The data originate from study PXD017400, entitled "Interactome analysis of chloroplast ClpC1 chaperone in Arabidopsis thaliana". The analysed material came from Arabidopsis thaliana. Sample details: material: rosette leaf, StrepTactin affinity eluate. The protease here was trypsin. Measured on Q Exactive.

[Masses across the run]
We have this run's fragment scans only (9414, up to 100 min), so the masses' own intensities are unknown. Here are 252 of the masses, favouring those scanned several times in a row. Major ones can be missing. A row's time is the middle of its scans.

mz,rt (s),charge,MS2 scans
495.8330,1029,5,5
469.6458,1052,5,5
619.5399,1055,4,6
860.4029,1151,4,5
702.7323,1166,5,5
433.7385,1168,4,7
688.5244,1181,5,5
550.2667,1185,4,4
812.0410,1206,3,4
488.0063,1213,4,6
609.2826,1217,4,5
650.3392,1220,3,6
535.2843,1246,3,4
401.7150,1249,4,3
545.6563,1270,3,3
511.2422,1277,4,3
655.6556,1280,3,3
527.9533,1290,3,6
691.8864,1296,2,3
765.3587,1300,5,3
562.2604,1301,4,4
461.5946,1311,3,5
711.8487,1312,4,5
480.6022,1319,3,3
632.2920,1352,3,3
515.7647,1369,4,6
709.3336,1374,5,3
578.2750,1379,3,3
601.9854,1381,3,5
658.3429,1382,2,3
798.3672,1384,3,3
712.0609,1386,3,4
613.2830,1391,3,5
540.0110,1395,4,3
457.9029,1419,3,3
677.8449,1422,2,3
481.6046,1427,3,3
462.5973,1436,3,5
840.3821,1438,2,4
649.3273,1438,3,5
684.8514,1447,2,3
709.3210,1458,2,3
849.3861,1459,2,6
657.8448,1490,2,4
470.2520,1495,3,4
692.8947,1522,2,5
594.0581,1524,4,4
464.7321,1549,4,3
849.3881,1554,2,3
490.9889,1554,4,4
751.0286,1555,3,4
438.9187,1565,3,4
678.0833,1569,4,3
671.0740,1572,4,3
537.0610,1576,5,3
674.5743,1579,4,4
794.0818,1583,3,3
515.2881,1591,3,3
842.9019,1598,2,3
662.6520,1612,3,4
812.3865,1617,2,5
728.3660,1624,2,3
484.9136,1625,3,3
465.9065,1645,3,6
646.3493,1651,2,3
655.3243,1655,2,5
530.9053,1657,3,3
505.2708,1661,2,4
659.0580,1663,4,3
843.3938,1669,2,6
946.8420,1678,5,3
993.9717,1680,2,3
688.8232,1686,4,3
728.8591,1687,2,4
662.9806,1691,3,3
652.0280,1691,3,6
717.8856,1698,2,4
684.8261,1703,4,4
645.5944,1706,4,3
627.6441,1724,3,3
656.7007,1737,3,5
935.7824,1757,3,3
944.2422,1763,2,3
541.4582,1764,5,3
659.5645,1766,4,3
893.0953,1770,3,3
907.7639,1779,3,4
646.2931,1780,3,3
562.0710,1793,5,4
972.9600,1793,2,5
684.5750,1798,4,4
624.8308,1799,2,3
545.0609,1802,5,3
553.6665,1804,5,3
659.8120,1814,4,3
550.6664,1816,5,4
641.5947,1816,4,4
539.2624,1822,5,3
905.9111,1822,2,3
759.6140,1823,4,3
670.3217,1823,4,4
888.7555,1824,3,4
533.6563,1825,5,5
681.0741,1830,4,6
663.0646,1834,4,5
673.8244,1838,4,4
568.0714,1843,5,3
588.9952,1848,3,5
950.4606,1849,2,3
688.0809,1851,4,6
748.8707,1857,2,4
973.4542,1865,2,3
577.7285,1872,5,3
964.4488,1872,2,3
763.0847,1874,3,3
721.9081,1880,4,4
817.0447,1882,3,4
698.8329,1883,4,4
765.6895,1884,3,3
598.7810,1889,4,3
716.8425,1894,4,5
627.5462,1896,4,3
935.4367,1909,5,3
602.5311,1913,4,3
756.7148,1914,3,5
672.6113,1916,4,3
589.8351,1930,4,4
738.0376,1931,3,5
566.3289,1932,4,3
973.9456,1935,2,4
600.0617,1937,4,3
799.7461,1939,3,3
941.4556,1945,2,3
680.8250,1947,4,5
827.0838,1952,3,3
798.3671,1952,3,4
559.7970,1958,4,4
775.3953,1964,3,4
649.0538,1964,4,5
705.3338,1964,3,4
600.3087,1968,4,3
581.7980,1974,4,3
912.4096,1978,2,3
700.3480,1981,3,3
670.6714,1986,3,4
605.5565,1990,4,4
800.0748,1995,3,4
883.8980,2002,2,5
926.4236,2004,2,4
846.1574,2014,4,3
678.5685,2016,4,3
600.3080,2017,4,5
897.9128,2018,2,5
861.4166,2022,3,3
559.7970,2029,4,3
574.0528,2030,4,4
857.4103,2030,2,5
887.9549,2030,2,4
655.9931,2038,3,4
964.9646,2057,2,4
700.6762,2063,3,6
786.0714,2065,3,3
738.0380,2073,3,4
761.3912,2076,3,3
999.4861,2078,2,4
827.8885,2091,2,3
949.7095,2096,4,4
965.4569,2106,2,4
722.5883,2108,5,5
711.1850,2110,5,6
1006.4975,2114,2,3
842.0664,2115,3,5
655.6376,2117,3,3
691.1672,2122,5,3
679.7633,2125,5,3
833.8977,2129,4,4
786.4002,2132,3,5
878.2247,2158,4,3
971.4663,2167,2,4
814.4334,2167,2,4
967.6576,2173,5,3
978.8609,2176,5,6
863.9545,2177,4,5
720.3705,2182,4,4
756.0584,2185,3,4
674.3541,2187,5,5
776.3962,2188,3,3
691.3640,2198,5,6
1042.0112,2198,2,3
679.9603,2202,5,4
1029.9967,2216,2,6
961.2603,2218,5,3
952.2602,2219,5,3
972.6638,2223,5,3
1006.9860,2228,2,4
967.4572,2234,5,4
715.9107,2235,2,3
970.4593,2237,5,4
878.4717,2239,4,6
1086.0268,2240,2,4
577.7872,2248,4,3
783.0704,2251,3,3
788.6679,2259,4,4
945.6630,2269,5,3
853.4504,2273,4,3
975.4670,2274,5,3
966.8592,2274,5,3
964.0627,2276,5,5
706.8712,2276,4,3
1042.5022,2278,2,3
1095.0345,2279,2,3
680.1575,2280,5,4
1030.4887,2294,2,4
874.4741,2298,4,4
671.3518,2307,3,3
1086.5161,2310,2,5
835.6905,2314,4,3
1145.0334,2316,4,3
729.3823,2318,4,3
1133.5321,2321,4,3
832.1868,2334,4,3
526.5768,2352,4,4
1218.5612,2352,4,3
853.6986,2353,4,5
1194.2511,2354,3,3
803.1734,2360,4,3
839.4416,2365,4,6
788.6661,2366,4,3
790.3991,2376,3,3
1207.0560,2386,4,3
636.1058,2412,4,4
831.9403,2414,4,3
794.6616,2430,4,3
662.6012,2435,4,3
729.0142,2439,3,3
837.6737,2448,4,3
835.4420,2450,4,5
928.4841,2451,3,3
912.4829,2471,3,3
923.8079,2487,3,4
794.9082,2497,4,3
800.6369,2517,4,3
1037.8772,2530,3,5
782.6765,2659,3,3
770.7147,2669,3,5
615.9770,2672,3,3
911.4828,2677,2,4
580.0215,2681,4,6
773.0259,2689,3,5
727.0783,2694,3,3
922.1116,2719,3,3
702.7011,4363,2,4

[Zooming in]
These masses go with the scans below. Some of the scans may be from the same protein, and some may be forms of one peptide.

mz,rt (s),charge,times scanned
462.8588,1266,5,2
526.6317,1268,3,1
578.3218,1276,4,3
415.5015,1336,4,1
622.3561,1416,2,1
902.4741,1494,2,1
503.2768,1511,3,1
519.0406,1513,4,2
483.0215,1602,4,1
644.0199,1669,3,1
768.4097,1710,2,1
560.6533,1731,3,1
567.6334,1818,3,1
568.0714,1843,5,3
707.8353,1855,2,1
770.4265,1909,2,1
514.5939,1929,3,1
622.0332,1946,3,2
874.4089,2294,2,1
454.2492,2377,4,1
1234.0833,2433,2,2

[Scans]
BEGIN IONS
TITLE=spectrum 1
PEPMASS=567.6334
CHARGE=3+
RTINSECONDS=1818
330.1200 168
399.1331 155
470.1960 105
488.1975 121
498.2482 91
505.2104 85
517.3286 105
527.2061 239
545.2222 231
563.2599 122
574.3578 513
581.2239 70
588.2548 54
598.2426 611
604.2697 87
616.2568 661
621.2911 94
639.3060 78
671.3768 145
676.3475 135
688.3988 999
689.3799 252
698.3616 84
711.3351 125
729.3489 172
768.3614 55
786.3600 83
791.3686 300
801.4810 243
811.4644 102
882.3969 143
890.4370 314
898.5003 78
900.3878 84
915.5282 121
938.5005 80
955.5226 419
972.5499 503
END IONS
Assigned peaks: y5 (517.3286), y6 (574.3578), y7 (688.3988), y8 (801.4810), y9 (915.5282), y10 (972.5499), b5 (545.2222), b6 (616.2568), b7 (729.3489), b8 (786.3600), b9 (900.3878), y7-NH3 (671.3768), y9-NH3 (898.5003), y10-NH3 (955.5226), b5-H2O (527.2061), b6-H2O (598.2426), b7-H2O (711.3351), b8-H2O (768.3614), b9-H2O (882.3969)
Putative peptide: QSAEEAIGNLNGTVIGK
Assignment confidence: 99%
Next best: nothing close
Source protein: Polyadenylate-binding protein RBP47A (RBP47A, F4I3B3)

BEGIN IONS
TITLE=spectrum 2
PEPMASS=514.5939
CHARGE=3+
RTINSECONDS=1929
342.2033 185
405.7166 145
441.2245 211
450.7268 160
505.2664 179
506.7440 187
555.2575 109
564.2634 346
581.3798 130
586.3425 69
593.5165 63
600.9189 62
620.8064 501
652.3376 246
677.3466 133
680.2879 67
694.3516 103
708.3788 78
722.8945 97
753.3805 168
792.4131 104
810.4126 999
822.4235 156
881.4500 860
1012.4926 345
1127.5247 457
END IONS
Assigned peaks: y4 (505.2664), y5 (652.3376), y6 (753.3805), y7 (810.4126), y7++ (405.7166), y8 (881.4500), y8++ (441.2245), y9 (1012.4926), y9++ (506.7440), y10 (1127.5247), y10++ (564.2634), y11++ (620.8064), y12++ (677.3466), y7-H2O (792.4131), y10-H2O++ (555.2575), ILD internal (342.2033)
Putative peptide: STILDMAGTFSDKR
Assignment confidence: 99%
Next best: nothing close
Source protein: hypothetical protein (At3g29240, A0A384KBC8)

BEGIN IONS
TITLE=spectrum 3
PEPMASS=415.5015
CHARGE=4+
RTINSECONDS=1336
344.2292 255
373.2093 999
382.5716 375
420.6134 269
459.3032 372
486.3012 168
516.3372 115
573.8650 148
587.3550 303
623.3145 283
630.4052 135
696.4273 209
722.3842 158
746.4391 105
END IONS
Assigned peaks: y3 (373.2093), y6 (696.4273), b5 (623.3145), b6 (722.3842), b10++ (587.3550)
Putative peptide: DLKEHVIKPIIPEK
Assignment confidence: 90%
Next best: nothing close
Source protein: S-adenosylmethionine synthase 2 (SAM2, P17562)

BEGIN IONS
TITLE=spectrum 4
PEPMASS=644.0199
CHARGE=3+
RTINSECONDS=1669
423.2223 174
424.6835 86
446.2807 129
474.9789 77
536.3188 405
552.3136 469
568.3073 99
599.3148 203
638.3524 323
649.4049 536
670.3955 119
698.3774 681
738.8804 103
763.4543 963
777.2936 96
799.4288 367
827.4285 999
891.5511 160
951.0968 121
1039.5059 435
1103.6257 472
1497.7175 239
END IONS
Assigned peaks: y4 (536.3188), y5 (649.4049), y6 (763.4543), y7 (891.5511), y7++ (446.2807), y9 (1103.6257), y9++ (552.3136), b5 (599.3148), b6 (698.3774), b7 (827.4285), b9 (1039.5059), a7 (799.4288), precursor-NH3+++ (638.3524), PDKNL internal (568.3073)
Putative peptide: ERIEAVEPDKNLITFR
Assignment confidence: 90%
Next best: nothing close
Source protein: MLP-like protein 28 (MLP28, Q9SSK9)

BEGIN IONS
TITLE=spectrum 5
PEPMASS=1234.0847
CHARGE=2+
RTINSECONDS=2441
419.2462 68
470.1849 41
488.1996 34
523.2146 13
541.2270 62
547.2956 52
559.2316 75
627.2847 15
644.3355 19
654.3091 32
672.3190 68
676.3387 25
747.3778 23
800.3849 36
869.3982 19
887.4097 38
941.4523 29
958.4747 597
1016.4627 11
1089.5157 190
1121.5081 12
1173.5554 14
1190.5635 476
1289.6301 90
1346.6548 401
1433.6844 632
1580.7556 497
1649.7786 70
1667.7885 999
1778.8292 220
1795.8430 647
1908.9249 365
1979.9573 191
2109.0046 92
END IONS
Assigned peaks: y4 (547.2956), y5 (676.3387), y6 (747.3778), y8 (958.4747), y9 (1089.5157), y10 (1190.5635), y11 (1289.6301), y12 (1346.6548), y13 (1433.6844), y14 (1580.7556), y15 (1667.7885), y16 (1795.8430), y17 (1908.9249), y18 (1979.9573), y19 (2109.0046), b5 (488.1996), b6 (559.2316), b7 (672.3190), b8 (800.3849), b9 (887.4097), b11 (1121.5081), y8-NH3 (941.4523), y15-H2O (1649.7786), y16-NH3 (1778.8292), b5-H2O (470.1849), b6-H2O (541.2270), b7-H2O (654.3091), b9-H2O (869.3982), b10-H2O (1016.4627)
Putative peptide: SAAEEALQSFSGVTMPNAEQPFR
Assignment confidence: 99%
Next best: nothing close
Source protein: Polyadenylate-binding protein RBP47A (RBP47A, F4I3B3)

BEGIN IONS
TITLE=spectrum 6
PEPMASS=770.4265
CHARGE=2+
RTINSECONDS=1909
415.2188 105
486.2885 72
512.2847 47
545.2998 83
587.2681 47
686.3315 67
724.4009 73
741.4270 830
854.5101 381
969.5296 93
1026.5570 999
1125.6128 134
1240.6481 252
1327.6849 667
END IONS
Assigned peaks: y4 (545.2998), y6 (741.4270), y7 (854.5101), y8 (969.5296), y9 (1026.5570), y10 (1125.6128), y11 (1240.6481), y12 (1327.6849), b4 (415.2188), b7 (686.3315), y6-NH3 (724.4009)
Putative peptide: VLSDVGDIPVQEIR
Assignment confidence: 99%
Next best: nothing close
Source protein: Arginase 2, chloroplastic/mitochondrial (ARGAH2, Q9ZPF5)

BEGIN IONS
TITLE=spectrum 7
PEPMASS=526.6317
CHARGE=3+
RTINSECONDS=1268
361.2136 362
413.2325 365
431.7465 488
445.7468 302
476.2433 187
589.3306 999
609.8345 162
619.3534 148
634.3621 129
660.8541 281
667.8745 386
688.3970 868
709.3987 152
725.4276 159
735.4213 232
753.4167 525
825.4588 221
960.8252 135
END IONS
Assigned peaks: y3 (361.2136), y4 (476.2433), y5 (589.3306), y6 (688.3970), y7 (825.4588), y7++ (413.2325), y11++ (619.3534), y12++ (667.8745), b7 (753.4167), b8++ (445.7468), b6-H2O (634.3621), b7-H2O (735.4213), a7 (725.4276)
Putative peptide: SRPPITTHVLDVSR
Assignment confidence: 99%
Next best: nothing close
Source protein: Uric acid degradation bifunctional protein TTL (TTL, Q9LVM5)

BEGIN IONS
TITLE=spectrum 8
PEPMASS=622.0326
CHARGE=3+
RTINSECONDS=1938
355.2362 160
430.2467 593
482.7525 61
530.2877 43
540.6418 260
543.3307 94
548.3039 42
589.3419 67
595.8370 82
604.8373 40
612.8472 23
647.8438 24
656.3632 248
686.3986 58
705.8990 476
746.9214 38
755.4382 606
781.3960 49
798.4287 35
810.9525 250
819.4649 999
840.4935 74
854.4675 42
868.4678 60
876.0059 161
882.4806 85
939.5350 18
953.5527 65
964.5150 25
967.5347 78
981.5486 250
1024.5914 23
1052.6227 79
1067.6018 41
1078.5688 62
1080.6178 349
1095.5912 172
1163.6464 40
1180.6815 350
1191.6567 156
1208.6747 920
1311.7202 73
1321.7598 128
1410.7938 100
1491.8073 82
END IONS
Assigned peaks: y3 (430.2467), y4 (543.3307), y7 (840.4935), y10++ (612.8472), y11 (1311.7202), y11++ (656.3632), y12 (1410.7938), y12++ (705.8990), y13++ (755.4382), y14++ (819.4649), y15++ (876.0059), b3 (355.2362), b9 (1024.5914), b11 (1208.6747), b11++ (604.8373), b12 (1321.7598), y11-NH3++ (647.8438), y13-NH3++ (746.9214), y14-NH3++ (810.9525), b11-NH3 (1191.6567), b11-H2O++ (595.8370), a11 (1180.6815)
Putative peptide: IIQVVSNRNPSLLPWK
Assignment confidence: 99%
Next best: nothing close
Source protein: Glyceraldehyde-3-phosphate dehydrogenase GAPA1, chloroplastic (GAPA1, P25856)

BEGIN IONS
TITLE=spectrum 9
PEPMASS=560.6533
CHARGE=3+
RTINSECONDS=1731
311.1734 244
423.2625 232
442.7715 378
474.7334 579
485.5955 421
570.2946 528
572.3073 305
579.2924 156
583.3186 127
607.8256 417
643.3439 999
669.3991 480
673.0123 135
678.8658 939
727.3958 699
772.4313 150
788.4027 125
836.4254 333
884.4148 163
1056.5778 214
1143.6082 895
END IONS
Assigned peaks: y3 (423.2625), y5 (669.3991), y7++ (442.7715), y9 (1056.5778), y10 (1143.6082), y10++ (572.3073), y11++ (607.8256), y12++ (643.3439), y13++ (678.8658), y14++ (727.3958), PAAA internal (311.1734)
Putative peptide: LIPAAASGDSKVFYLK
Assignment confidence: 99%
Next best: nothing close
Source protein: 14-3-3-like protein GF14 omega (GRF2, Q01525)

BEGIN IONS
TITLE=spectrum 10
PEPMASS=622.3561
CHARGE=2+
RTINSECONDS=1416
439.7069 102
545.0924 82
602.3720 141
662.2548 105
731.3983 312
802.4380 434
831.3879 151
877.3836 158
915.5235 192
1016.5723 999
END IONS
Assigned peaks: y7 (731.3983), y8 (802.4380), y9 (915.5235), y10 (1016.5723)
Putative peptide: VQTLAEGVTVAR
Assignment confidence: 90%
Next best: nothing close
Source protein: Anthranilate phosphoribosyltransferase, chloroplastic (PAT1, Q02166)

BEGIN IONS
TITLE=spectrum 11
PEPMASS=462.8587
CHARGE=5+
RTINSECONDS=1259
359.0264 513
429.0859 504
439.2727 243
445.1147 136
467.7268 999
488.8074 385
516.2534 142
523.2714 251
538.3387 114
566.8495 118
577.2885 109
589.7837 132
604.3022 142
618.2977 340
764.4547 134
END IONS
Assigned peaks: y6 (764.4547), y7++ (439.2727), y8++ (488.8074), y9++ (538.3387), y10++ (566.8495), b5 (523.2714), b9++ (467.7268), b10++ (516.2534), b11++ (589.7837), b12++ (618.2977)
Putative peptide: AGTRHPQEGPFGVVINRPLHK
Assignment confidence: 90%
Next best: nothing close
Source protein: F14M2.10 protein (F14M2.10, Q9LQ30)

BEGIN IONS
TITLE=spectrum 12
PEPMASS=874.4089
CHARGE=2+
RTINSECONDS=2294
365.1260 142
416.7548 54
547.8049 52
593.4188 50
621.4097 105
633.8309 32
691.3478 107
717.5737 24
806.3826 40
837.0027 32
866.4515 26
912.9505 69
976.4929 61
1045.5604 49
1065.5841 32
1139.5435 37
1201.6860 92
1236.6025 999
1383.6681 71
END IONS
Assigned peaks: y7 (691.3478), y8 (806.3826), y10 (976.4929), y11 (1139.5435), y12 (1236.6025), y13 (1383.6681)
Putative peptide: SNYFPYGIDFGGPTGR
Assignment confidence: 90%
Next best: nothing close
Source protein: GDSL esterase/lipase At1g29670 (At1g29670, Q9C7N4)

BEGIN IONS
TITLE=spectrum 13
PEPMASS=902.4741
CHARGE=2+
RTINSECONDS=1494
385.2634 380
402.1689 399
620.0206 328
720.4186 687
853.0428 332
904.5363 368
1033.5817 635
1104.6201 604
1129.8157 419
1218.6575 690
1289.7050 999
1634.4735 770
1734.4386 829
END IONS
Assigned peaks: y3 (385.2634), y6 (720.4186), y8 (904.5363), y9 (1033.5817), y10 (1104.6201), y11 (1218.6575), y12 (1289.7050), b4 (402.1689)
Putative peptide: SAQDIANAELAPTHPIR
Assignment confidence: 99%
Next best: nothing close
Source protein: 14-3-3-like protein GF14 omega (GRF2, Q01525)

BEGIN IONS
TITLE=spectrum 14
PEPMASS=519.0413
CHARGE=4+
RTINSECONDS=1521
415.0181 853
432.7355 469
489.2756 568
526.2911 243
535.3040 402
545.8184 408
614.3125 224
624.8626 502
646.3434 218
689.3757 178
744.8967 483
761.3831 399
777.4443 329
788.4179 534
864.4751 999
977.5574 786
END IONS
Assigned peaks: y5 (535.3040), y8 (777.4443), y9 (864.4751), y9++ (432.7355), y10 (977.5574), y10++ (489.2756), y11++ (545.8184), y13++ (624.8626), y14++ (689.3757), y16++ (788.4179)
Putative peptide: VIGVEPTESAILSGGKPGPHK
Assignment confidence: 90%
Next best: nothing close
Source protein: Cysteine synthase, chloroplastic/chromoplastic (OASB, P47999)

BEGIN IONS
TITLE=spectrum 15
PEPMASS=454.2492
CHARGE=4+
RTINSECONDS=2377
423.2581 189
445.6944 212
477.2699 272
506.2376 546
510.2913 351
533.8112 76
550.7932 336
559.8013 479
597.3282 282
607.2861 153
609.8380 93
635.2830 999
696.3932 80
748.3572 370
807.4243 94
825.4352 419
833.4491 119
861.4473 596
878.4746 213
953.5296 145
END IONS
Assigned peaks: y3 (423.2581), y4 (510.2913), y5 (597.3282), y6 (696.3932), y7 (825.4352), y8 (953.5296), y8++ (477.2699), y9++ (533.8112), b4 (506.2376), b5 (635.2830), b6 (748.3572), b7 (861.4473), b9++ (559.8013), y7-H2O (807.4243), b9-H2O++ (550.7932), a5 (607.2861), a7 (833.4491)
Putative peptide: ARYDEIIKEVSSYLK
Assignment confidence: 99%
Next best: nothing close
Source protein: Elongation factor 1-alpha 1 (A1, P0DH99)

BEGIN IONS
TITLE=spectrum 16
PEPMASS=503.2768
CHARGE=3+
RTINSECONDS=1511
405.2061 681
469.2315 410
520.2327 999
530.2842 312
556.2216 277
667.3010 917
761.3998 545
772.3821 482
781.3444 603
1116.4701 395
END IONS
Assigned peaks: y3 (405.2061), y4 (520.2327), y5 (667.3010), y6 (781.3444)
Putative peptide: IKTVALTNFDTER
Assignment confidence: 90%
Next best: nothing close
Source protein: hypothetical protein (AT9943_LOCUS7852, A0A7G2EEC1)

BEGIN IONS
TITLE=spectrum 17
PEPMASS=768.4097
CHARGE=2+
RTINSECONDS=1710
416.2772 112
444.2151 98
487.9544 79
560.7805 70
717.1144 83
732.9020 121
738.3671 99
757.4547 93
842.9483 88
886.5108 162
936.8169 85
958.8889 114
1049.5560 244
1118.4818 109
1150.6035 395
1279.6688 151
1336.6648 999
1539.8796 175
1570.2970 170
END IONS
Assigned peaks: y7 (757.4547), y8 (886.5108), y9 (1049.5560), y10 (1150.6035), y11 (1279.6688), y12 (1336.6648), y13++ (732.9020), b10++ (560.7805)
Putative peptide: AKGETYEEIVGLAR
Assignment confidence: 99%
Next best: nothing close
Source protein: Anthranilate phosphoribosyltransferase, chloroplastic (PAT1, Q02166)

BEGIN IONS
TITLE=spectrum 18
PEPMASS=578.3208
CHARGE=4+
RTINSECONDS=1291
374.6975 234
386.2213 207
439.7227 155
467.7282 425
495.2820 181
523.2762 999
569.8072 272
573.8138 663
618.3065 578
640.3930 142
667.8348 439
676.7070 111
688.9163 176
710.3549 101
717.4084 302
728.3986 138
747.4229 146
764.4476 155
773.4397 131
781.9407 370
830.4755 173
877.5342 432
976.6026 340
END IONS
Same neutral mass as scan 11, in a different charge state. Recurring here: scan 11's b5, b9++, b12++ and y6.
Assigned peaks: y6 (764.4476), y7 (877.5342), y8 (976.6026), y11++ (640.3930), y12++ (688.9163), y13++ (717.4084), y14++ (781.9407), b4 (386.2213), b5 (523.2762), b7++ (374.6975), b9++ (467.7282), b12++ (618.3065), b13++ (667.8348), y6-NH3 (747.4229), y14-NH3++ (773.4397), a5 (495.2820), precursor-H2O++++ (573.8138)
Putative peptide: AGTRHPQEGPFGVVINRPLHK
Assignment confidence: 99%
Next best: nothing close
Source protein: F14M2.10 protein (F14M2.10, Q9LQ30)

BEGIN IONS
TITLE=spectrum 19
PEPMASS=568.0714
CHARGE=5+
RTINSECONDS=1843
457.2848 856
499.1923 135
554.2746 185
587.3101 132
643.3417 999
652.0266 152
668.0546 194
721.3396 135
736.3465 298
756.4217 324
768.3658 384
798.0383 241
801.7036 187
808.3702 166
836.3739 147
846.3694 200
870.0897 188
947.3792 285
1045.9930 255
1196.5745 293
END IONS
Assigned peaks: none made
Putative peptide: none found

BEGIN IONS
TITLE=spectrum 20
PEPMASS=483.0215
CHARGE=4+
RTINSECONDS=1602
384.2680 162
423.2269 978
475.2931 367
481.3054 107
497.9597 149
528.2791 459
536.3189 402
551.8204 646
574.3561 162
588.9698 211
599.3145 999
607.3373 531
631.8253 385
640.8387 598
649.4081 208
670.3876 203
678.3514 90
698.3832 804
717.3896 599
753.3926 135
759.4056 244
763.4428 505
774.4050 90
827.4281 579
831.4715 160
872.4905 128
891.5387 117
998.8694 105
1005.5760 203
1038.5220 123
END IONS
Assigned peaks: y3 (423.2269), y4 (536.3189), y5 (649.4081), y6 (763.4428), y7 (891.5387), y8 (1005.5760), y9++ (551.8204), b4 (528.2791), b5 (599.3145), b6 (698.3832), b7 (827.4281), b9 (1038.5220), b11++ (640.8387), y10-H2O++ (607.3373), b11-H2O++ (631.8253), a6 (670.3876), LITF internal (475.2931)
Putative peptide: ERIEAVEPNKNLITFR
Assignment confidence: 98%
Next best: nothing close
Source protein: MLP-like protein 28 (MLP28, Q9SSK9)

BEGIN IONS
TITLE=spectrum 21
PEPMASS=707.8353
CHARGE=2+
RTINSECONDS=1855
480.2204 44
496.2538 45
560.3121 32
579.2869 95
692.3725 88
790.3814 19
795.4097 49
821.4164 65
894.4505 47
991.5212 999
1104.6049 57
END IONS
Assigned peaks: y4 (496.2538), y8 (894.4505), y9 (991.5212)
Putative peptide: EM(+15.99)FPDGILYASR
Assignment confidence: 85%
Next best: nothing close
Source protein: Serine decarboxylase (SDC, Q9MA74)

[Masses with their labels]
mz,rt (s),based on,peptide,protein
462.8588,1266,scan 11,AGTRHPQEGPFGVVINRPLHK,F14M2.10
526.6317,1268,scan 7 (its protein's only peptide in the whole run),SRPPITTHVLDVSR,TTL (rests on one peptide)
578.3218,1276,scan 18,AGTRHPQEGPFGVVINRPLHK,F14M2.10
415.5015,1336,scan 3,DLKEHVIKPIIPEK,SAM2
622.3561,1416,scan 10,VQTLAEGVTVAR,PAT1
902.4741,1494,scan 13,SAQDIANAELAPTHPIR,GRF2
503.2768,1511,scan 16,IKTVALTNFDTER,hypothetical protein (A0A7G2EEC1)
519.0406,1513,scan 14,VIGVEPTESAILSGGKPGPHK,OASB
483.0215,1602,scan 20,ERIEAVEPNKNLITFR,MLP28
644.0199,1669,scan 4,ERIEAVEPDKNLITFR,MLP28
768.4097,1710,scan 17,AKGETYEEIVGLAR,PAT1
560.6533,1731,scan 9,LIPAAASGDSKVFYLK,GRF2
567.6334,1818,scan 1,QSAEEAIGNLNGTVIGK,RBP47A
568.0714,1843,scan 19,unlabelled,-
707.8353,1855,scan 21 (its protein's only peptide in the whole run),EM(+15.99)FPDGILYASR,SDC (rests on one peptide)
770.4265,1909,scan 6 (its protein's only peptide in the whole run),VLSDVGDIPVQEIR,ARGAH2 (rests on one peptide)
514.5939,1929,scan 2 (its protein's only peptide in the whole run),STILDMAGTFSDKR,hypothetical protein (A0A384KBC8) (rests on one peptide)
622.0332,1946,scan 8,IIQVVSNRNPSLLPWK,GAPA1
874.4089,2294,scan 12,SNYFPYGIDFGGPTGR,At1g29670
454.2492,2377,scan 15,ARYDEIIKEVSSYLK,A1
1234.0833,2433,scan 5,SAAEEALQSFSGVTMPNAEQPFR,RBP47A

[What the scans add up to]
- Scans 1 and 5: 2 peptides of Polyadenylate-binding protein RBP47A (RBP47A, F4I3B3). These scans cover residues 171-193 and 373-389 of its 445 residues.
- Scans 4 and 20: 2 peptides of MLP-like protein 28 (MLP28, Q9SSK9). These scans cover residues 90-105 and 252-267 of its 335 residues.
- Scans 9 and 13: 2 peptides of 14-3-3-like protein GF14 omega (GRF2, Q01525). These scans cover residues 111-126 and 157-173 of its 259 residues.
- Scans 10 and 17: 2 peptides of Anthranilate phosphoribosyltransferase, chloroplastic (PAT1, Q02166). These scans cover residues 151-164 and 407-418 of its 444 residues.